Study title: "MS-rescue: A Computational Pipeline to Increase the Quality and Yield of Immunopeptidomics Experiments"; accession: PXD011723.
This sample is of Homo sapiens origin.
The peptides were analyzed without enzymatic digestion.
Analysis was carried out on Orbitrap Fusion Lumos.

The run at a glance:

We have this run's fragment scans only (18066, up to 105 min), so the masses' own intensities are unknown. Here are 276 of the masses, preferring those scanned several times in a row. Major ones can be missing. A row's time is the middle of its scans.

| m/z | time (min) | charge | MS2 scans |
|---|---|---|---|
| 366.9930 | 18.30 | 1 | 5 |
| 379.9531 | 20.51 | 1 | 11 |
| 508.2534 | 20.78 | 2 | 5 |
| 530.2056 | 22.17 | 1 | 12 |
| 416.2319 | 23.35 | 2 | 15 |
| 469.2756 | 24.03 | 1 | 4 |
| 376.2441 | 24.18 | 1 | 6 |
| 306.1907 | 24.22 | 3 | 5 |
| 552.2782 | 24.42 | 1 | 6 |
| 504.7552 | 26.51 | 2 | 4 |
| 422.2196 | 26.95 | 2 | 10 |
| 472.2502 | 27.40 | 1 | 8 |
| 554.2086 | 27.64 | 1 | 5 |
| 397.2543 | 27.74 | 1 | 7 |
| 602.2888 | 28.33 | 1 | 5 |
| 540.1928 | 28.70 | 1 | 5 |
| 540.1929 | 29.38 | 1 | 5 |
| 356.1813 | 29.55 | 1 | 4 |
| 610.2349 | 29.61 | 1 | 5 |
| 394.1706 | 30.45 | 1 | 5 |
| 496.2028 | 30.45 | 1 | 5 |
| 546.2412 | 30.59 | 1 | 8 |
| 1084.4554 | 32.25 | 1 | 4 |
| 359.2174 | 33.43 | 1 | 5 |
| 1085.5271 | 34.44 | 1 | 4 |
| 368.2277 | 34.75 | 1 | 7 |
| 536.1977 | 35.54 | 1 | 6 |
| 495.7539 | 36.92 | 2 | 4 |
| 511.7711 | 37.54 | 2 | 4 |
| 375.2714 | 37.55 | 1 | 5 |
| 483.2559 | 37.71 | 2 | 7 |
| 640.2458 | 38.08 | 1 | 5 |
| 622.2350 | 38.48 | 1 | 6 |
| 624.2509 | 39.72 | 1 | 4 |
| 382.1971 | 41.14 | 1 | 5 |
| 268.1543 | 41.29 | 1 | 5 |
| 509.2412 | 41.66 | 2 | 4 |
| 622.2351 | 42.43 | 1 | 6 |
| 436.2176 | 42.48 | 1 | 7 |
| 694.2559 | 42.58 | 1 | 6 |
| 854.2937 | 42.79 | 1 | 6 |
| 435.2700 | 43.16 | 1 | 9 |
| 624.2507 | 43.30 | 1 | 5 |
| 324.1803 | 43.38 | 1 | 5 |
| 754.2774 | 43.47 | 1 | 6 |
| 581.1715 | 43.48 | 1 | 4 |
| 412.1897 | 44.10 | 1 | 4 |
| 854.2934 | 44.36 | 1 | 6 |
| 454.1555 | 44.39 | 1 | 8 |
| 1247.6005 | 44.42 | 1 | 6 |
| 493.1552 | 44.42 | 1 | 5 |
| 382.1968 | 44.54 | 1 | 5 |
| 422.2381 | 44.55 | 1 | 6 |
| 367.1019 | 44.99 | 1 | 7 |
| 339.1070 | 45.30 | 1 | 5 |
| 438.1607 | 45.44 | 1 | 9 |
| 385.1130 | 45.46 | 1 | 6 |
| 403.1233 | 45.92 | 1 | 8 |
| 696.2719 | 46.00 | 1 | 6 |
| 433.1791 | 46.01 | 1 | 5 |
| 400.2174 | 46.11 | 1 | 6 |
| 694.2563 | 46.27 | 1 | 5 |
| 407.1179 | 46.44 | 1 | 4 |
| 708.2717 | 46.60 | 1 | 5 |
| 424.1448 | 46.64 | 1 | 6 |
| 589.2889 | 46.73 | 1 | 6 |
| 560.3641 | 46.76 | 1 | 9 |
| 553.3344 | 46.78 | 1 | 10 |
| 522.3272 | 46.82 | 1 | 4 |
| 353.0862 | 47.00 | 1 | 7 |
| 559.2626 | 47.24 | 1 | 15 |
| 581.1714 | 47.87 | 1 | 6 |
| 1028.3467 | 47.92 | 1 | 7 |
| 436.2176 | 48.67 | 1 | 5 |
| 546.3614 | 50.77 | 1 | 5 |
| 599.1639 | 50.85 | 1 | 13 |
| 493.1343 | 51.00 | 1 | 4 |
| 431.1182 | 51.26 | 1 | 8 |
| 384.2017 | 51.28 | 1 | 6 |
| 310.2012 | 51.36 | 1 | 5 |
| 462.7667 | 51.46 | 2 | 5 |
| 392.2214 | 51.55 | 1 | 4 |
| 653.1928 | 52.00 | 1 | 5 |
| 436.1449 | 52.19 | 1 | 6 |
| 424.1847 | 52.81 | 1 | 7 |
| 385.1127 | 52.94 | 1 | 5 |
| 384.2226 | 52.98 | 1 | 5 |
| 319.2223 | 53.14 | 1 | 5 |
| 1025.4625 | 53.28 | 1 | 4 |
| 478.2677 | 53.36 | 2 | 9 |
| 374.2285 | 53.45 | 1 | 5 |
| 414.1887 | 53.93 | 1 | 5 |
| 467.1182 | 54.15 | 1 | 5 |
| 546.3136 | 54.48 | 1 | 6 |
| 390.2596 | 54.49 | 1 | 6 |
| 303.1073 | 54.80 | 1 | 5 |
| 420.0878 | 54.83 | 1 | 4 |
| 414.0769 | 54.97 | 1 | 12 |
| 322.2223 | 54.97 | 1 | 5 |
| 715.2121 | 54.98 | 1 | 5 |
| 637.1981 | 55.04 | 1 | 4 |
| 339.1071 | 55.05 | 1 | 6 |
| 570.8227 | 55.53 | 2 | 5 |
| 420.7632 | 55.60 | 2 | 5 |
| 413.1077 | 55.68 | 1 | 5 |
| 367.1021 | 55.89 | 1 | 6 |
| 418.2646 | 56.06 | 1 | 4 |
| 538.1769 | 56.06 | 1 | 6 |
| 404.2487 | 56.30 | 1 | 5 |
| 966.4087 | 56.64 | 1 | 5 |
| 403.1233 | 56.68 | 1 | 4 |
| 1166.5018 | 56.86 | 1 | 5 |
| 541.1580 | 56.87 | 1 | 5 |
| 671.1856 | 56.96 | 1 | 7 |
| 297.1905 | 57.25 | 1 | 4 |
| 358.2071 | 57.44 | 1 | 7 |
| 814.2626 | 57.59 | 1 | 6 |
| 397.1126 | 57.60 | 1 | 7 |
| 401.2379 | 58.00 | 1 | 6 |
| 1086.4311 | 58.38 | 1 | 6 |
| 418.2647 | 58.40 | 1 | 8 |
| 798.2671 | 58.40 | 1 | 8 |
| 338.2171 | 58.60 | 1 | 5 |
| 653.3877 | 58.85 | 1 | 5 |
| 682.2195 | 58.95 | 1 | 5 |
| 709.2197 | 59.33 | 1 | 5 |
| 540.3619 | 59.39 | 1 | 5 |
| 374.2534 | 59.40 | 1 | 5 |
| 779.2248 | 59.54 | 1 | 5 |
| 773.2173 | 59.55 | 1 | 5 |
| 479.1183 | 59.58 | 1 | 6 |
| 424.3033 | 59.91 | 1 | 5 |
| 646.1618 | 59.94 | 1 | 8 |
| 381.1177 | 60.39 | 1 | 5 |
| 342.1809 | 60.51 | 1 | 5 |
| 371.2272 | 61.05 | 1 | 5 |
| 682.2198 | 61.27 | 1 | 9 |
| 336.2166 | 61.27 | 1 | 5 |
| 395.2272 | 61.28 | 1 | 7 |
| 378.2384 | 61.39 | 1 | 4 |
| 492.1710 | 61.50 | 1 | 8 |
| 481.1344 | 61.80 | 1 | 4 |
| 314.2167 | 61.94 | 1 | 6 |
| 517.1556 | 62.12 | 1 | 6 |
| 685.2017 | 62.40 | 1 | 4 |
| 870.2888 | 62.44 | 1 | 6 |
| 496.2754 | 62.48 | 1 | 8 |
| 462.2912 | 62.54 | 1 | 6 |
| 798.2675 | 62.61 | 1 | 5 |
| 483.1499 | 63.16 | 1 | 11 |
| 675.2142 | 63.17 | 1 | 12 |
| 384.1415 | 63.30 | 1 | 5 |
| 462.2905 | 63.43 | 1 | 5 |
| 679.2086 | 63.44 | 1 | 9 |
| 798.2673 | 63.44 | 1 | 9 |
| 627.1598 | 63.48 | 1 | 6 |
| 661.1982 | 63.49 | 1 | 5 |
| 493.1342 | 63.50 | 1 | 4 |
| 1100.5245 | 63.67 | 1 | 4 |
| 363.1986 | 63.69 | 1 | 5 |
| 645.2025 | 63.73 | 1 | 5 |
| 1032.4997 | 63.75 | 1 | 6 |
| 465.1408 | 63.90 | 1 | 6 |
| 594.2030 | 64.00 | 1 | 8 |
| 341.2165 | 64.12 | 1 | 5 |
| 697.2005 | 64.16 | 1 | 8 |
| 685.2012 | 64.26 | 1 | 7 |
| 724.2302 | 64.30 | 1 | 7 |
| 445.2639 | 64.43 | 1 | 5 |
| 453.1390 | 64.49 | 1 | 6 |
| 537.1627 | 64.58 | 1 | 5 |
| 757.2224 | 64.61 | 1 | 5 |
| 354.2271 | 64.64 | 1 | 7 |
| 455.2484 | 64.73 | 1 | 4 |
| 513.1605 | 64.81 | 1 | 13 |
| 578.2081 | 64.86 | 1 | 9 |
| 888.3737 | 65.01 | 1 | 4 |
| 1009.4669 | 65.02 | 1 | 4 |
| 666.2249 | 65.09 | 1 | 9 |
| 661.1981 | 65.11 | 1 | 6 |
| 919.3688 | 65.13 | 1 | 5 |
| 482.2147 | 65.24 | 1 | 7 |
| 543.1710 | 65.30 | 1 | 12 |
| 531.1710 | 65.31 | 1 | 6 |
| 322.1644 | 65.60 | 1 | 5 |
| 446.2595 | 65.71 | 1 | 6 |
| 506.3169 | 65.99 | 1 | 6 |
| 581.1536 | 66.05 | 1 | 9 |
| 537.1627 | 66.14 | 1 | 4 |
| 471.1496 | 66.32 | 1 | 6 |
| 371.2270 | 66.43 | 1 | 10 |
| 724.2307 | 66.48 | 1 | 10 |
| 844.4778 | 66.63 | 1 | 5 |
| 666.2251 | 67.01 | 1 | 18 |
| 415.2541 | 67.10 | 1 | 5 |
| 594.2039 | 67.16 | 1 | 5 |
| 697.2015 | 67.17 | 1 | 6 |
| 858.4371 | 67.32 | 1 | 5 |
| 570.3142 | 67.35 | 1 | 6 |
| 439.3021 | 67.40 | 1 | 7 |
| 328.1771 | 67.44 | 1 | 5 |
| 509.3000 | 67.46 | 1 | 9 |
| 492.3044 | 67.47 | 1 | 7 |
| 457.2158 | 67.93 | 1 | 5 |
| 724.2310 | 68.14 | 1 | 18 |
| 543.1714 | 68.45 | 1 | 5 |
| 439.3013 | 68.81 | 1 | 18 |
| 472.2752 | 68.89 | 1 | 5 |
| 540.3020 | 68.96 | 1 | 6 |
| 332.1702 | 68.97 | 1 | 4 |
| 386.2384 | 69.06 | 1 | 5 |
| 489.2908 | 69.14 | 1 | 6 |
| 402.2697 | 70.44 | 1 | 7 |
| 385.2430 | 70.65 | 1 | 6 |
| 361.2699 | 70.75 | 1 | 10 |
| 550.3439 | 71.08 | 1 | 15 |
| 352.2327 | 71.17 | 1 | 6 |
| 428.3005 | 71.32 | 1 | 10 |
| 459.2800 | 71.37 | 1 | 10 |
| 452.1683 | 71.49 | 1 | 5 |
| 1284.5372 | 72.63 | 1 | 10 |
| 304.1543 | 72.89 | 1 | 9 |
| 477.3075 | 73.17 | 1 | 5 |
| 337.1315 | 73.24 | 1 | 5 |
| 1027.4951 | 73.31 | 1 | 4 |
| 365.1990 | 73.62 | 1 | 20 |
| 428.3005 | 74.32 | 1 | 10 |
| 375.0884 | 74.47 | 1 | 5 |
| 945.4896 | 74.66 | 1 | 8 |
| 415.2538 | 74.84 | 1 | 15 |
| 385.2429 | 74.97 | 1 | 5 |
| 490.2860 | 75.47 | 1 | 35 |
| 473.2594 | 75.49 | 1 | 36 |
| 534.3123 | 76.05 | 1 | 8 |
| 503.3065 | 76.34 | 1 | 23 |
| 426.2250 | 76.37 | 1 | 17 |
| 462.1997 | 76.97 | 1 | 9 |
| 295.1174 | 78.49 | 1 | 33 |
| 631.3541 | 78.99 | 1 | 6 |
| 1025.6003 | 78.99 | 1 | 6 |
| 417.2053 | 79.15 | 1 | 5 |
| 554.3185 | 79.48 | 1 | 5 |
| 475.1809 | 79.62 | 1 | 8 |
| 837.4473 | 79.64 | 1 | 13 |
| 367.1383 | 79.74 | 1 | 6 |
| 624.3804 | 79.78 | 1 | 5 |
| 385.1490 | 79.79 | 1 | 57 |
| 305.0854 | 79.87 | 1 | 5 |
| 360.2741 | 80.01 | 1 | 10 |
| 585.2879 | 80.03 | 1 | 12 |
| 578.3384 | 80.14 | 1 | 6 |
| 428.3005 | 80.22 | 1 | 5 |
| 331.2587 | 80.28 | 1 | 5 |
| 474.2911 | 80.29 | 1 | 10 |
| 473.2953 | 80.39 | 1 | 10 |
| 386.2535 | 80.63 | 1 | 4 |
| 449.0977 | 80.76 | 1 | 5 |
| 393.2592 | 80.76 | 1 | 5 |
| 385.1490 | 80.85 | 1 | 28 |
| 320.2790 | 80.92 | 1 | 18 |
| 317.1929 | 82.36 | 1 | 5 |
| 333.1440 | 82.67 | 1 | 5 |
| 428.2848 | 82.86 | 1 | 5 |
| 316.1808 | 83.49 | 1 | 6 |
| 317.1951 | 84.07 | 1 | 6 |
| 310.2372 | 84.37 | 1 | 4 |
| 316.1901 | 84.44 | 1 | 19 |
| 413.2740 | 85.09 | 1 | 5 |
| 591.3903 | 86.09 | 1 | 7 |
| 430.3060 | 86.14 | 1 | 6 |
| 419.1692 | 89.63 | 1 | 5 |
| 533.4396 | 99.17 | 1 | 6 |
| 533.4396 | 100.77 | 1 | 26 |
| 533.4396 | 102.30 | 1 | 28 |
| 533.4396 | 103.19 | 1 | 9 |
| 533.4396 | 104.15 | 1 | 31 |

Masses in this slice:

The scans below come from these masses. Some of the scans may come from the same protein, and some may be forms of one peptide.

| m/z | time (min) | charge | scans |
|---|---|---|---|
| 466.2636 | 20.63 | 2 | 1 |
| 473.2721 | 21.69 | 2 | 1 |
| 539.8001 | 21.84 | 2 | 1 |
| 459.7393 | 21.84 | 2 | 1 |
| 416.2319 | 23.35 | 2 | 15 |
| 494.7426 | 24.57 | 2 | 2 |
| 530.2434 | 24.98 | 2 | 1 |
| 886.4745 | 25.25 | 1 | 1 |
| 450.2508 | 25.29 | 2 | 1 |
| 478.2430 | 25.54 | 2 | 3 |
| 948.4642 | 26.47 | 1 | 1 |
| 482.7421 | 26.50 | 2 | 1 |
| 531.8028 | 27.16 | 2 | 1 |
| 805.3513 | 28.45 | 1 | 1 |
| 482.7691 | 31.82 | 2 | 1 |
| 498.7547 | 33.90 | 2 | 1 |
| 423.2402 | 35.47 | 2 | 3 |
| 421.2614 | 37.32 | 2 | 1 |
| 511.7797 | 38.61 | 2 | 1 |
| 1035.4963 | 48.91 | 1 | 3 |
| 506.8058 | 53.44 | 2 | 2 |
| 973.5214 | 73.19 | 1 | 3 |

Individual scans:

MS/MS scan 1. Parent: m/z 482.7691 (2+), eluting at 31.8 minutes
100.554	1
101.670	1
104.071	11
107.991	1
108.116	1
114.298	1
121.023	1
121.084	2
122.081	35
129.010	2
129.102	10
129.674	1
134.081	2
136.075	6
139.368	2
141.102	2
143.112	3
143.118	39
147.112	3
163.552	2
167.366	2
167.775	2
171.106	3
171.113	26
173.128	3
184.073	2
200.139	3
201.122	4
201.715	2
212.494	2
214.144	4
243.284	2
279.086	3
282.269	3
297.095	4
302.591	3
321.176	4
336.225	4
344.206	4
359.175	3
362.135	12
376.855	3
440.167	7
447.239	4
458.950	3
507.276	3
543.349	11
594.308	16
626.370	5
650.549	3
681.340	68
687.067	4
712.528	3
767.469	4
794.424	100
Peptide call: AVLSSSVSSK (prob. 99%)
From: Mitochondrial coenzyme A transporter SLC25A42 (SLC25A42, Q86VD7)
Fragment assignments: 129.102 is y(1)-H2O, 143.118 is a(2), 147.112 is y(1), 171.113 is b(2), 173.128 is LS-CO internal, 201.122 is LS internal, 321.176 is y(3), 507.276 is y(5), 594.308 is y(6), 681.340 is y(7), 794.424 is y(8)

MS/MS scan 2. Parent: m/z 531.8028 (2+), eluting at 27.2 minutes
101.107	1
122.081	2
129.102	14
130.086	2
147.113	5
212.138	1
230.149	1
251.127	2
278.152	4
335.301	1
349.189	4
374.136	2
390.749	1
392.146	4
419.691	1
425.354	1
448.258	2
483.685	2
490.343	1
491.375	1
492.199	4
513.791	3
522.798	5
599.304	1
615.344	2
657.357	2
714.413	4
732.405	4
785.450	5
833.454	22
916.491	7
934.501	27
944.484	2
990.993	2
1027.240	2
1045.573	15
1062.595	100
Peptide call: KTTGQVVAMK (prob. 99%)
From: Cyclin-dependent kinase 1 (CDK1, P06493)
Fragment assignments: 101.107 is a(1), 129.102 is y(1)-H2O, 130.086 is y(1)-NH3, 147.113 is y(1), 212.138 is b(2)-H2O, 230.149 is b(2), 278.152 is y(2), 349.189 is y(3), 448.258 is y(4), 522.798 is precursor-H2O(2+), 615.344 is b(6), 714.413 is b(7), 732.405 is y(7), 785.450 is b(8), 833.454 is y(8), 916.491 is b(9), 934.501 is y(9), 1062.595 is precursor

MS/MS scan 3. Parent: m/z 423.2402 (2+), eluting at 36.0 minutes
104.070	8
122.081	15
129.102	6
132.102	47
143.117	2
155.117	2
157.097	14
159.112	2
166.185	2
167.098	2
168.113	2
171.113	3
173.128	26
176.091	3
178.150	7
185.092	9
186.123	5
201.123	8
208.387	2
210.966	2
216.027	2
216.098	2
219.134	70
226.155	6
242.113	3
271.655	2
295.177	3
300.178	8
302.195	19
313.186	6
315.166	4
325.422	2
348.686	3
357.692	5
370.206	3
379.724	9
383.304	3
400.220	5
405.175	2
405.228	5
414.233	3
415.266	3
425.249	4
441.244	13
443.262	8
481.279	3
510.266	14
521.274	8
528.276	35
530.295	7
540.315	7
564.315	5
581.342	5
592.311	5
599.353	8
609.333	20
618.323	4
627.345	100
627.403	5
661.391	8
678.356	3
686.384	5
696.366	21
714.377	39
Peptide call: SPKGASVSI (prob. 99%)
From: Solute carrier family 26 member 6 (SLC26A6, Q9BXS9)
Fragment assignments: 132.102 is y(1), 157.097 is a(2), 185.092 is b(2), 186.123 is KG internal, 201.123 is y(2)-H2O, 216.098 is GAS internal, 219.134 is y(2), 226.155 is PK internal, 295.177 is b(3)-H2O, 313.186 is b(3), 315.166 is GASV internal, 348.686 is b(8)-H2O(2+), 357.692 is b(8)(2+), 370.206 is b(4), 379.724 is y(8)(2+), 414.233 is precursor-H2O(2+), 441.244 is b(5), 510.266 is b(6)-H2O, 528.276 is b(6), 540.315 is PKGASV internal, 599.353 is a(7), 609.333 is b(7)-H2O, 627.345 is b(7), 661.391 is y(7), 686.384 is a(8), 696.366 is b(8)-H2O, 714.377 is b(8)

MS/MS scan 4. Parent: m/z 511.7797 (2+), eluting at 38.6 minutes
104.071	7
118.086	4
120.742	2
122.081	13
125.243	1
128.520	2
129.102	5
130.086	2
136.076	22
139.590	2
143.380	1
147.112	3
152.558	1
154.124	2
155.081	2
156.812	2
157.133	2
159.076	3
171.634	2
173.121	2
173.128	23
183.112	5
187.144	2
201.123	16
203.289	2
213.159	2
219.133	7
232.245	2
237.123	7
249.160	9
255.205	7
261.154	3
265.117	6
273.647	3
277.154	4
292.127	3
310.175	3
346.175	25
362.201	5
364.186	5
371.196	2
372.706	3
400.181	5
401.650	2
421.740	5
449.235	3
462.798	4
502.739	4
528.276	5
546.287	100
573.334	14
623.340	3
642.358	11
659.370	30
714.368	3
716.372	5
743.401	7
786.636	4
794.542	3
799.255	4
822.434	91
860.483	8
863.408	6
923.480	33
Peptide call: VTYLPSSQK (prob. 99%)
From: Protein C1orf43 (C1orf43, Q9BWL3)
Fragment assignments: 129.102 is y(1)-H2O, 130.086 is y(1)-NH3, 136.076 is Y immonium, 147.112 is y(1), 173.128 is a(2), 183.112 is b(2)-H2O, 201.123 is b(2), 237.123 is TY-CO internal, 249.160 is YL-CO internal, 265.117 is TY internal, 273.647 is y(5)(2+), 277.154 is YL internal, 346.175 is b(3)-H2O, 362.201 is y(3), 364.186 is b(3), 400.181 is PSSQ internal, 449.235 is y(4), 528.276 is y(5)-H2O, 546.287 is y(5), 659.370 is y(6), 822.434 is y(7), 923.480 is y(8)

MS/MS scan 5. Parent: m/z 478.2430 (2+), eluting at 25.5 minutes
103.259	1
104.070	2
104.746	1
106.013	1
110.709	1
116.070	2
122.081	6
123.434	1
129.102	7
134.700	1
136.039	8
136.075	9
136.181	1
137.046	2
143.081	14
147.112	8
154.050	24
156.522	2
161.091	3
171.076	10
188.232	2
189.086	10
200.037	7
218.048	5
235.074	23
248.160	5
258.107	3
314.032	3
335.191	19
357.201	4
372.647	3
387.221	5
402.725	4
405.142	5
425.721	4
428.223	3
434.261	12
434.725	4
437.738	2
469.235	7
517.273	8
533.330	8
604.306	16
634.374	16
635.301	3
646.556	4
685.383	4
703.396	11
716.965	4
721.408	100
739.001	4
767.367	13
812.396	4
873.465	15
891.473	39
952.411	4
Peptide call: SM(ox)STVVSTK (prob. 99%)
From: Rapamycin-insensitive companion of mTOR (RICTOR, Q6R327)
Fragment assignments: 129.102 is y(1)-H2O, 147.112 is y(1), 161.091 is ST-CO internal, 171.076 is b(2)-CH4SO, 189.086 is ST internal, 235.074 is b(2), 248.160 is y(2), 258.107 is b(3)-CH4SO, 335.191 is y(3), 387.221 is STVV internal, 402.725 is y(8)-CH4SO(2+), 405.142 is b(4)-H2O, 425.721 is y(8)-H2O(2+), 434.261 is y(4), 434.725 is y(8)(2+), 469.235 is precursor-H2O(2+), 533.330 is y(5), 634.374 is y(6), 703.396 is y(7)-H2O, 721.408 is y(7)

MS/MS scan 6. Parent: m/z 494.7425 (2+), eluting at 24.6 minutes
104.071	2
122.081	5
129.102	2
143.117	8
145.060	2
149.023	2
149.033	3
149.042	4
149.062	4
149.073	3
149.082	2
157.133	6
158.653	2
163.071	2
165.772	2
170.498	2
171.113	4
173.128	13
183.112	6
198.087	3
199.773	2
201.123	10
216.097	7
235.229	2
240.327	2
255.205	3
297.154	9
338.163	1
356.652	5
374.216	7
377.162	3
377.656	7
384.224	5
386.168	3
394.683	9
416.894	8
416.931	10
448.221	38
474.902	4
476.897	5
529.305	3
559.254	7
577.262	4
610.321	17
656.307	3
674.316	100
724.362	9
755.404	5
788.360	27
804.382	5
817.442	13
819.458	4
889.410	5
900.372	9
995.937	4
Peptide call: VTNPEPM(ox)GK (prob. 99%)
From: DNA (cytosine-5)-methyltransferase 1 (DNMT1, P26358)
Fragment assignments: 129.102 is y(1)-H2O, 173.128 is a(2), 183.112 is b(2)-H2O, 198.087 is TN-H2O internal, 201.123 is b(2), 216.097 is TN internal, 297.154 is b(3)-H2O, 384.224 is y(4)-CH4SO, 386.168 is y(7)-NH3(2+), 394.683 is y(7)(2+), 448.221 is y(4), 559.254 is y(5)-H2O, 577.262 is y(5), 610.321 is y(6)-CH4SO, 656.307 is y(6)-H2O, 674.316 is y(6), 724.362 is y(7)-CH4SO, 788.360 is y(7), 889.410 is y(8)

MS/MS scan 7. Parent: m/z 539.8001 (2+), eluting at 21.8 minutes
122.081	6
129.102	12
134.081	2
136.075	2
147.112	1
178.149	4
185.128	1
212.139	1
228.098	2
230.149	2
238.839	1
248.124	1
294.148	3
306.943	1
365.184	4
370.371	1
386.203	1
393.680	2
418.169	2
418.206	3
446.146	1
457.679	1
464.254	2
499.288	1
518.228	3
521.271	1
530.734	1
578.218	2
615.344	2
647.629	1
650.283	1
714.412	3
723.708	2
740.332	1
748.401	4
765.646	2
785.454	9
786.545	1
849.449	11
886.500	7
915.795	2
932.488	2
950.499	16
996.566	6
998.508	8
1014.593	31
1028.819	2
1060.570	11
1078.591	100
Relative to scan 2, the neutral mass is about 15.99 Da heavier. Recurring here: scan 2's b(2), b(6), b(7), b(8) and y(1). Moved by the same mass: that scan's b(9) to 932.488, y(2) to 294.148, y(3) to 365.184, y(4) to 464.254, y(7) to 748.401.
Peptide call: KTTGQVVAM(ox)K (prob. 99%)
From: Cyclin-dependent kinase 1 (CDK1, P06493)
Fragment assignments: 129.102 is y(1)-H2O, 147.112 is y(1), 212.139 is b(2)-H2O, 230.149 is b(2), 294.148 is y(2), 365.184 is y(3), 386.203 is TGQV internal, 464.254 is y(4), 615.344 is b(6), 714.412 is b(7), 748.401 is y(7), 785.454 is b(8), 849.449 is y(8), 886.500 is y(9)-CH4SO, 932.488 is b(9), 950.499 is y(9), 1078.591 is precursor

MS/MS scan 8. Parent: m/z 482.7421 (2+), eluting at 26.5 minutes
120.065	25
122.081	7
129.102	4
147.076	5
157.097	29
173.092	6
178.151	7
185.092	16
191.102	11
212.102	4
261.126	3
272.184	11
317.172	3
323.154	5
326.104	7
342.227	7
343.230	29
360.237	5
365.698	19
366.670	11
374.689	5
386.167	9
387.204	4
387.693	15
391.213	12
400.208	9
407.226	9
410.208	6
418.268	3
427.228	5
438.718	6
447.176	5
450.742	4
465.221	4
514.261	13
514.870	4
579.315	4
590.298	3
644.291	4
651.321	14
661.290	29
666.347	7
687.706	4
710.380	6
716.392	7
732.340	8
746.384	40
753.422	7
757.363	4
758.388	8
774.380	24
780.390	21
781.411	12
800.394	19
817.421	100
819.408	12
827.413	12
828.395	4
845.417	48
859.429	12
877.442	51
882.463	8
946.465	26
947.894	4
Peptide call: SPNSKM(ox)LAT (prob. 99%)
From: U4/U6 small nuclear ribonucleoprotein Prp4 (PRPF4, O43172)
Fragment assignments: 120.065 is y(1), 157.097 is a(2), 173.092 is y(2)-H2O, 185.092 is b(2), 191.102 is y(2), 212.102 is PN internal, 261.126 is M(ox)L internal, 386.167 is b(4), 387.693 is b(7)(2+), 427.228 is PNSK internal, 450.742 is precursor-CH4SO(2+), 514.261 is b(5), 579.315 is y(5), 661.290 is b(6), 666.347 is y(6), 710.380 is b(7)-CH4SO, 716.392 is y(7)-CH4SO, 746.384 is a(7), 774.380 is b(7), 780.390 is y(7), 817.421 is a(8), 827.413 is b(8)-H2O, 828.395 is b(8)-NH3, 845.417 is b(8), 859.429 is y(8)-H2O, 877.442 is y(8)

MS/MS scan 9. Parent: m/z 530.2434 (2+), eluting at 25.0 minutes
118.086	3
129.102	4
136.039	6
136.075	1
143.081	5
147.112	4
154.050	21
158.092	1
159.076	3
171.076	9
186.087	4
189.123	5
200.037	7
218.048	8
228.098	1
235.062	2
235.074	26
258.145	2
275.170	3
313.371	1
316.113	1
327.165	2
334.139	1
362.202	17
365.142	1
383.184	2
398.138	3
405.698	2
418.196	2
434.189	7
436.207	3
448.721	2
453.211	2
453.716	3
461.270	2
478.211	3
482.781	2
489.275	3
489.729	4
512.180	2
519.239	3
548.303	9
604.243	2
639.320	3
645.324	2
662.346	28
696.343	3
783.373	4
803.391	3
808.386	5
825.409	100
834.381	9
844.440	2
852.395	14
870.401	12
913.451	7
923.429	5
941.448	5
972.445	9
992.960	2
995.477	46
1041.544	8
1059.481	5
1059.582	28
Peptide call: SM(ox)YNSVSQK (prob. 99%)
From: Cap-specific mRNA (nucleoside-2'-O-)-methyltransferase 1 (CMTR1, Q8N1G2)
Fragment assignments: 129.102 is y(1)-H2O, 136.075 is Y immonium, 147.112 is y(1), 171.076 is b(2)-CH4SO, 235.074 is b(2), 258.145 is y(2)-NH3, 275.170 is y(2), 334.139 is b(3)-CH4SO, 362.202 is y(3), 365.142 is YNS internal, 398.138 is b(3), 461.270 is y(4), 478.211 is y(8)-NH3(2+), 512.180 is b(4), 548.303 is y(5), 645.324 is y(6)-NH3, 662.346 is y(6), 808.386 is y(7)-NH3, 825.409 is y(7), 972.445 is y(8), 1059.481 is precursor

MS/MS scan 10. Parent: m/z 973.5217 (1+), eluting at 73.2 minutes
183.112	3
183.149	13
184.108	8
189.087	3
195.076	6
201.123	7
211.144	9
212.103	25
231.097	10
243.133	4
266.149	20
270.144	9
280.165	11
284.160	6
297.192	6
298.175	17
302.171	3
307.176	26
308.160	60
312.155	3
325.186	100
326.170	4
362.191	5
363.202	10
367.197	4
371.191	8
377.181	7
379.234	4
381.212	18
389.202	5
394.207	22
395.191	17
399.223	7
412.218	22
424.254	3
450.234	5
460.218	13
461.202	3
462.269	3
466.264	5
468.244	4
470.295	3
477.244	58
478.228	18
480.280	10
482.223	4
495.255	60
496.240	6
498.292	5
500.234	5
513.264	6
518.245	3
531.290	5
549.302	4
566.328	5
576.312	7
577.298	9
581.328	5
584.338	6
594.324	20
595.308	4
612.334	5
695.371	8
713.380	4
Peptide call: NPISTVTEL (prob. 99%)
From: T-complex protein 1 subunit delta (CCT4, P50991)
Fragment assignments: 183.112 is IS-H2O internal, 183.149 is PI-CO internal, 184.108 is a(2), 189.087 is ST internal, 201.123 is IS internal, 211.144 is PI internal, 212.103 is b(2), 231.097 is TE internal, 243.133 is y(2)-H2O, 280.165 is PIS-H2O internal, 284.160 is IST-H2O internal, 297.192 is a(3), 298.175 is PIS internal, 302.171 is IST internal, 325.186 is b(3), 362.191 is y(3), 389.202 is STVT internal, 394.207 is b(4)-H2O, 395.191 is b(4)-NH3, 399.223 is PIST internal, 412.218 is b(4), 495.255 is b(5)-H2O, 496.240 is b(5)-NH3, 498.292 is PISTV internal, 513.264 is b(5), 584.338 is a(6), 594.324 is b(6)-H2O, 595.308 is b(6)-NH3, 612.334 is b(6), 695.371 is b(7)-H2O, 713.380 is b(7)

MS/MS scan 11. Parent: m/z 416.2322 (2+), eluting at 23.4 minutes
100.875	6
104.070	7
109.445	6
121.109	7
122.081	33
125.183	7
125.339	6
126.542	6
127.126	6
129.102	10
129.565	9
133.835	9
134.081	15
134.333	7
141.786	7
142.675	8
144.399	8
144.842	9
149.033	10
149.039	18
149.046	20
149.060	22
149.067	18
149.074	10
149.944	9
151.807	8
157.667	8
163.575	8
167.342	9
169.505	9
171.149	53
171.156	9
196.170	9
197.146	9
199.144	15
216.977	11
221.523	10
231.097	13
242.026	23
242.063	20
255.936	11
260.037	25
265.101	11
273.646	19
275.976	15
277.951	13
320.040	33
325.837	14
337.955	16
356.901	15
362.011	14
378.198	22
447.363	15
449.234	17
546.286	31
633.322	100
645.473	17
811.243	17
Peptide call: none found

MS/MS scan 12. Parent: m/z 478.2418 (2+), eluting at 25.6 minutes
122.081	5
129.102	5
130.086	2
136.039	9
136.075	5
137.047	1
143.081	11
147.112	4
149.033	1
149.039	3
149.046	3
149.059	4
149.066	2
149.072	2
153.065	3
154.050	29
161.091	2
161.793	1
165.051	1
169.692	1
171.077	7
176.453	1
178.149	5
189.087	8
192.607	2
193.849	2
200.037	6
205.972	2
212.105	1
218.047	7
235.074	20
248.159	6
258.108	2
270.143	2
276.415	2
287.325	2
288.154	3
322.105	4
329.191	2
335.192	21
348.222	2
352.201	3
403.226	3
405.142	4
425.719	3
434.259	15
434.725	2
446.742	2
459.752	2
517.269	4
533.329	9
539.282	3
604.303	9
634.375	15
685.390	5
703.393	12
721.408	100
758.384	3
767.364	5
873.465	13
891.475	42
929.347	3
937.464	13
The same precursor as scan 5 and at about the same time. Recurring here: that scan's y(1), y(2), y(3), y(4), y(5), y(6), y(7) and y(8)(2+).
Peptide call: SM(ox)STVVSTK (prob. 99%)
From: Rapamycin-insensitive companion of mTOR (RICTOR, Q6R327)
Fragment assignments: 129.102 is y(1)-H2O, 130.086 is y(1)-NH3, 147.112 is y(1), 161.091 is ST-CO internal, 171.077 is b(2)-CH4SO, 189.087 is ST internal, 235.074 is b(2), 248.159 is y(2), 258.108 is b(3)-CH4SO, 270.143 is STV-H2O internal, 288.154 is STV internal, 322.105 is b(3), 335.192 is y(3), 352.201 is y(7)-H2O(2+), 405.142 is b(4)-H2O, 425.719 is y(8)-H2O(2+), 434.259 is y(4), 434.725 is y(8)(2+), 533.329 is y(5), 634.375 is y(6), 703.393 is y(7)-H2O, 721.408 is y(7)

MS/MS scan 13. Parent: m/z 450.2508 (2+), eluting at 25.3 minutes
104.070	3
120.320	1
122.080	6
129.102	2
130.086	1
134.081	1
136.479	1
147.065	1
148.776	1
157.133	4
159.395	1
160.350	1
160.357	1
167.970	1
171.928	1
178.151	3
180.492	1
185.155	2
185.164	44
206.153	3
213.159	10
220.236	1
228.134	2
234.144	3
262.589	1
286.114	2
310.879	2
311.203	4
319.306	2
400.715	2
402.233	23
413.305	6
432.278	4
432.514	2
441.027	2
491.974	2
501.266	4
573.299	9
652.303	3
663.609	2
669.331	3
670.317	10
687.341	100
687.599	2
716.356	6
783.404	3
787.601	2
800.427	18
Peptide call: VINGNPASK (prob. 99%)
From: Lysine-specific demethylase 3A (KDM3A, Q9Y4C1)
Fragment assignments: 129.102 is y(1)-H2O, 130.086 is y(1)-NH3, 185.164 is a(2), 213.159 is b(2), 228.134 is IN internal, 234.144 is y(2), 286.114 is NGN internal, 400.715 is y(8)(2+), 402.233 is y(4), 573.299 is y(6), 669.331 is y(7)-H2O, 670.317 is y(7)-NH3, 687.341 is y(7), 783.404 is y(8)-NH3, 800.427 is y(8)

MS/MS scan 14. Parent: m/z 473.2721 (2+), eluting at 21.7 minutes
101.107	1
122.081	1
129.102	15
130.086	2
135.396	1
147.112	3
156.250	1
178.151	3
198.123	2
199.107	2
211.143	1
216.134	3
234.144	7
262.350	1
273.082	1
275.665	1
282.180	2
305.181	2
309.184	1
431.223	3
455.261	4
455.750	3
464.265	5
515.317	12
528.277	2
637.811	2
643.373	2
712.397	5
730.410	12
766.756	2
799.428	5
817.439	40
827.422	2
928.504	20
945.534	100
Peptide call: KSSQPLASK (prob. 99%)
From: High mobility group protein HMG-I/HMG-Y (HMGA1, P17096)
Fragment assignments: 101.107 is a(1), 129.102 is y(1)-H2O, 130.086 is y(1)-NH3, 147.112 is y(1), 198.123 is b(2)-H2O, 199.107 is b(2)-NH3, 216.134 is b(2), 234.144 is y(2), 282.180 is PLA internal, 305.181 is y(3), 431.223 is b(4), 464.265 is precursor-H2O(2+), 515.317 is y(5), 528.277 is b(5), 643.373 is y(6), 712.397 is b(7), 730.410 is y(7), 799.428 is b(8), 817.439 is y(8), 945.534 is precursor

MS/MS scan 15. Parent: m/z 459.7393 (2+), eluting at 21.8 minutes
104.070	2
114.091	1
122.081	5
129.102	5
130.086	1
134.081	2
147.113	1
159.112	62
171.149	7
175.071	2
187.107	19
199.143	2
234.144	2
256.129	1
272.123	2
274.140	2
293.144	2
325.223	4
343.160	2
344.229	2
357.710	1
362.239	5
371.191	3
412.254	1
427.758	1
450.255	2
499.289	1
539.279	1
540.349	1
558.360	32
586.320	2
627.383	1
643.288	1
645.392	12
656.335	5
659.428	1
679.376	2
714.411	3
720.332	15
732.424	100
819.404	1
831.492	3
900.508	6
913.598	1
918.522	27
Peptide call: VVGSQGM(ox)PK (prob. 75%); something else (prob. 25%)
From: T-complex protein 1 subunit alpha (TCP1, P17987), if the peptide is right
Fragment assignments: 129.102 is y(1)-H2O, 130.086 is y(1)-NH3, 147.113 is y(1), 171.149 is a(2), 199.143 is b(2), 656.335 is y(7)-CH4SO, 720.332 is y(7), 819.404 is y(8)

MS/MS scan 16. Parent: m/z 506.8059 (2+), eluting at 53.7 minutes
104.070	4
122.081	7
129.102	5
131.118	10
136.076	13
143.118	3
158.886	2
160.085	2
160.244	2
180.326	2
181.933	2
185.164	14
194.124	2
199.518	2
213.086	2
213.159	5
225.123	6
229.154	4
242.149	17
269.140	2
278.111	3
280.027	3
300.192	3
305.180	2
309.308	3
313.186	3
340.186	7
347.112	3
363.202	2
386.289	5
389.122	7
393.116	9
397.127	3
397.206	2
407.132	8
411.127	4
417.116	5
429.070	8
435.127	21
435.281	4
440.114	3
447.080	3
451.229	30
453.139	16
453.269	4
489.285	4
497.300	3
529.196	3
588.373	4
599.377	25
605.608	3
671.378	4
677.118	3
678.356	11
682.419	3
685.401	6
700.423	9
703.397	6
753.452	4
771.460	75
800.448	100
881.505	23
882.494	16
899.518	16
Peptide call: unidentified

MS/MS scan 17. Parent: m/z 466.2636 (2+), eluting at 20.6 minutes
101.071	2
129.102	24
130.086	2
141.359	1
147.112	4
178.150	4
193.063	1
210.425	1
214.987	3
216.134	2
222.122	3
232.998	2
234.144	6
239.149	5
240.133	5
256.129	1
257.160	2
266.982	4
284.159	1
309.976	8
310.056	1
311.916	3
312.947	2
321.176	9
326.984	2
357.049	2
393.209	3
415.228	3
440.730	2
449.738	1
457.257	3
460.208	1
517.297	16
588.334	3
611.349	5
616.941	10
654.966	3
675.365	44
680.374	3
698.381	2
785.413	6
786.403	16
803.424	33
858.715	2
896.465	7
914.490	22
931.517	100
Peptide call: KQSAPVSSK (prob. 99%)
From: Homeodomain-interacting protein kinase 1 (HIPK1, Q86Z02)
Fragment assignments: 101.071 is Q immonium, 129.102 is y(1)-H2O, 130.086 is y(1)-NH3, 147.112 is y(1), 216.134 is y(2)-H2O, 234.144 is y(2), 239.149 is b(2)-H2O, 240.133 is b(2)-NH3, 256.129 is SAP internal, 257.160 is b(2), 284.159 is PVS internal, 321.176 is y(3), 393.209 is b(8)(2+), 415.228 is b(4), 457.257 is precursor-H2O(2+), 517.297 is y(5), 588.334 is y(6), 611.349 is b(6), 675.365 is y(7), 680.374 is b(7)-H2O, 698.381 is b(7), 785.413 is b(8), 786.403 is y(8)-NH3, 803.424 is y(8), 931.517 is precursor

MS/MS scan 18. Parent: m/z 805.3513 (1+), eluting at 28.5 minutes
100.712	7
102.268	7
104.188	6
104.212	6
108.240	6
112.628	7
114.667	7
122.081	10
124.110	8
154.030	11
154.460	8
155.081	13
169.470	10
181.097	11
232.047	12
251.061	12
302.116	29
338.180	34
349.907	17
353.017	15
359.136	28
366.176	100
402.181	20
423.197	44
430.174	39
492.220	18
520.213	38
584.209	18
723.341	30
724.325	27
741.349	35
Peptide call: GPM(ox)GAGNSV (prob. 95%)
From: Nuclear receptor coactivator 6 (NCOA6, Q14686)
Fragment assignments: 155.081 is b(2), 302.116 is b(3), 359.136 is b(4), 366.176 is b(5)-CH4SO, 402.181 is a(5), 423.197 is b(6)-CH4SO, 430.174 is b(5), 584.209 is b(7)-NH3, 741.349 is precursor-CH4SO

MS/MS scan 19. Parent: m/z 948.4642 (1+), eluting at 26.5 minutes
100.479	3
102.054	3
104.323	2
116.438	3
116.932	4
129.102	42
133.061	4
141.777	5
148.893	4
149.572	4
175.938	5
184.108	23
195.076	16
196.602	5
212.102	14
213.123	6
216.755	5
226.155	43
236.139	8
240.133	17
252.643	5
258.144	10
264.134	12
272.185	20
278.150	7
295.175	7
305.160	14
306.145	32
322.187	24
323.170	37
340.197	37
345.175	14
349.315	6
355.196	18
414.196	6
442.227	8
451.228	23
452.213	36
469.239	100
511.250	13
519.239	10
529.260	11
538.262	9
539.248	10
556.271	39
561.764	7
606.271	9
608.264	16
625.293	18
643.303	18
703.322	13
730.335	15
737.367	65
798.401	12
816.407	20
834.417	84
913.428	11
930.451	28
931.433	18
Peptide call: NPKESSSSL (prob. 99%)
From: General transcription factor 3C polypeptide 1 (GTF3C1, Q12789)
Fragment assignments: 102.054 is E immonium, 184.108 is a(2), 212.102 is b(2), 226.155 is PK internal, 240.133 is KE-H2O internal, 258.144 is KE internal, 340.197 is b(3), 345.175 is KES internal, 355.196 is PKE internal, 442.227 is PKES internal, 451.228 is b(4)-H2O, 452.213 is b(4)-NH3, 469.239 is b(4), 529.260 is PKESS internal, 538.262 is b(5)-H2O, 539.248 is b(5)-NH3, 556.271 is b(5), 625.293 is b(6)-H2O, 643.303 is b(6), 730.335 is b(7), 737.367 is y(7), 816.407 is y(8)-H2O, 834.417 is y(8), 930.451 is precursor-H2O, 931.433 is precursor-NH3

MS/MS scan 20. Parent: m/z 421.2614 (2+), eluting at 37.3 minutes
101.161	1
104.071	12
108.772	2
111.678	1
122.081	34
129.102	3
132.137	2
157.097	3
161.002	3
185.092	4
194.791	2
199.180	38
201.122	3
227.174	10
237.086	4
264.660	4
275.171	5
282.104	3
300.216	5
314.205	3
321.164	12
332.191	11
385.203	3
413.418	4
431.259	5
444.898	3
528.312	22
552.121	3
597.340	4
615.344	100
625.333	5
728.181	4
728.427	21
Peptide call: IISPVGGAK (prob. 99%)
From: Kinesin-like protein KIF21B (KIF21B, O75037)
Fragment assignments: 129.102 is y(1)-H2O, 157.097 is VG internal, 185.092 is SP internal, 199.180 is a(2), 201.122 is y(2)-NH3, 227.174 is b(2), 264.660 is y(6)(2+), 275.171 is y(3), 314.205 is b(3), 332.191 is y(4), 431.259 is y(5), 528.312 is y(6), 615.344 is y(7), 728.427 is y(8)

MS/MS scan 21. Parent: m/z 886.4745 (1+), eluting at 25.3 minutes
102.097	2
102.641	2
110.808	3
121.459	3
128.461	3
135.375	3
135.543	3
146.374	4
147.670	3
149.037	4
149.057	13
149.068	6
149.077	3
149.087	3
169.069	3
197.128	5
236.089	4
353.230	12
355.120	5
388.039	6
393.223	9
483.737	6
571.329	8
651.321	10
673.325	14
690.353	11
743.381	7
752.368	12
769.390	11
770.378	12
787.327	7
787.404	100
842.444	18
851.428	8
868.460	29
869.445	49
Peptide call: VPRGSGNTV (prob. 98%)
From: Uridine-cytidine kinase-like 1 (UCKL1, Q9NWZ5)
Fragment assignments: 197.128 is b(2), 353.230 is b(3), 393.223 is b(4)-NH3, 651.321 is b(7)-NH3, 673.325 is y(7)-NH3, 690.353 is y(7), 752.368 is b(8)-NH3, 769.390 is b(8), 770.378 is y(8)-NH3, 787.404 is y(8), 868.460 is precursor-H2O, 869.445 is precursor-NH3

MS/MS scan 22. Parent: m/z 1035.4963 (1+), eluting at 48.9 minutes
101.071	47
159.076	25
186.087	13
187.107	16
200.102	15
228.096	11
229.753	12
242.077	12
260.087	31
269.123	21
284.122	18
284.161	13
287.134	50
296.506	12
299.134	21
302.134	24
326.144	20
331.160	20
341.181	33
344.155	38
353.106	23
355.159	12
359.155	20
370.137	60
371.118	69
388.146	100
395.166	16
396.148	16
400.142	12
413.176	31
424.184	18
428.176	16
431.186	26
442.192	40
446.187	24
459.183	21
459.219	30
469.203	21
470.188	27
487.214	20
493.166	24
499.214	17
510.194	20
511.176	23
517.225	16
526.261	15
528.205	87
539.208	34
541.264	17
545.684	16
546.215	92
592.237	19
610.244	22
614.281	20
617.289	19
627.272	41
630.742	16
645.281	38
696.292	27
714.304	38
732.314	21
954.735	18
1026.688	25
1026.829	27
Peptide call: SAQGSDVSLTA (prob. 99%)
From: HLA class I histocompatibility antigen, A alpha chain (HLA-A, P04439) (or a close relative)
Fragment assignments: 101.071 is Q immonium, 159.076 is b(2), 242.077 is GSD-H2O internal, 260.087 is GSD internal, 284.122 is SDV-H2O internal, 287.134 is b(3), 302.134 is SDV internal, 344.155 is b(4), 359.155 is GSDV internal, 388.146 is QGSD internal, 413.176 is b(5)-H2O, 431.186 is b(5), 528.205 is b(6)-H2O, 546.215 is b(6), 617.289 is a(7), 627.272 is b(7)-H2O, 645.281 is b(7), 714.304 is b(8)-H2O, 732.314 is b(8)

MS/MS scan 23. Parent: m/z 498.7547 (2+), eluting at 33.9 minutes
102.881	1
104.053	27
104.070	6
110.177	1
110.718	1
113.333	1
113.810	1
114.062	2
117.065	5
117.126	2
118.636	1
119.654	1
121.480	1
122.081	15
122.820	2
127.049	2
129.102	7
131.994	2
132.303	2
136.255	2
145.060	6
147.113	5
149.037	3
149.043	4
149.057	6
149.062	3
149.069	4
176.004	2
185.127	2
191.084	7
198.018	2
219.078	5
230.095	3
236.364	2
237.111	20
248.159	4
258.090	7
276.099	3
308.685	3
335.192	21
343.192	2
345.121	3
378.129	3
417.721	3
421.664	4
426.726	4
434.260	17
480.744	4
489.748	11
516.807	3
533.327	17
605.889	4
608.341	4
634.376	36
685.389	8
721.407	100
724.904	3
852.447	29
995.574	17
Compared with scan 5, this peptide measures about 41.02 Da heavier. Recurring here: that scan's y(1), y(2), y(3), y(4), y(5), y(6) and y(7). Moved by the same mass: that scan's b(2) to 276.099 (b(3) here).
Peptide call: GSMSTVVSTK (prob. 99%)
From: Rapamycin-insensitive companion of mTOR (RICTOR, Q6R327)
Fragment assignments: 104.053 is M immonium, 117.065 is a(2), 127.049 is b(2)-H2O, 129.102 is y(1)-H2O, 145.060 is b(2), 147.113 is y(1), 191.084 is SM-CO internal, 219.078 is SM internal, 248.159 is y(2), 258.090 is b(3)-H2O, 276.099 is b(3), 308.685 is y(6)-H2O(2+), 335.192 is y(3), 345.121 is b(4)-H2O, 417.721 is y(8)-H2O(2+), 426.726 is y(8)(2+), 434.260 is y(4), 489.748 is precursor-H2O(2+), 533.327 is y(5), 634.376 is y(6), 721.407 is y(7), 852.447 is y(8)

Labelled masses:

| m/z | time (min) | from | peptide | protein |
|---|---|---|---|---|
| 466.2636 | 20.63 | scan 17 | KQSAPVSSK | HIPK1 |
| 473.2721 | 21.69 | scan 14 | KSSQPLASK | HMGA1 |
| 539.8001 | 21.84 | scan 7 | KTTGQVVAM(ox)K | CDK1 |
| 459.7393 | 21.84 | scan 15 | VVGSQGM(ox)PK (uncertain) | TCP1, if the peptide is right |
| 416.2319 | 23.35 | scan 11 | unassigned | - |
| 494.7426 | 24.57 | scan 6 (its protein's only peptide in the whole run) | VTNPEPM(ox)GK | DNMT1 (rests on one peptide) |
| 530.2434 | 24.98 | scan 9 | SM(ox)YNSVSQK | CMTR1 |
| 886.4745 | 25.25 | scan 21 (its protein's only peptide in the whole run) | VPRGSGNTV | UCKL1 (rests on one peptide) |
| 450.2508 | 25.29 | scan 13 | VINGNPASK | KDM3A |
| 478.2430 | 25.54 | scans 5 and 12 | SM(ox)STVVSTK | RICTOR |
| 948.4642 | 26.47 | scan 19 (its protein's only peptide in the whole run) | NPKESSSSL | GTF3C1 (rests on one peptide) |
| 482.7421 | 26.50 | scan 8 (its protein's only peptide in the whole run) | SPNSKM(ox)LAT | PRPF4 (rests on one peptide) |
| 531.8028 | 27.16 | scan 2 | KTTGQVVAMK | CDK1 |
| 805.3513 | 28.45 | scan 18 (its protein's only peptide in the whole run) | GPM(ox)GAGNSV | NCOA6 (rests on one peptide) |
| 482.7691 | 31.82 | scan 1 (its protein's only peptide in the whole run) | AVLSSSVSSK | SLC25A42 (rests on one peptide) |
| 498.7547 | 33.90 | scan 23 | GSMSTVVSTK | RICTOR |
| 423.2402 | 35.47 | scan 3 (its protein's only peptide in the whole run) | SPKGASVSI | SLC26A6 (rests on one peptide) |
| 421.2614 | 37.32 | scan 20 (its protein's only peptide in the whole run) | IISPVGGAK | KIF21B (rests on one peptide) |
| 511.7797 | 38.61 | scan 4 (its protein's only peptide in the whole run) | VTYLPSSQK | C1orf43 (rests on one peptide) |
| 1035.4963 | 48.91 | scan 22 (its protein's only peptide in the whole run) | SAQGSDVSLTA | HLA-A (or a close relative) (rests on one peptide) |
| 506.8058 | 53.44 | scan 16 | unassigned | - |
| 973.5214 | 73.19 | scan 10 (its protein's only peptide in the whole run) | NPISTVTEL | CCT4 (rests on one peptide) |

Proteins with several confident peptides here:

- Scans 5, 12 and 23: 2 peptides of Rapamycin-insensitive companion of mTOR (RICTOR, Q6R327). These scans cover residues 1253-1262 of its 1708 residues.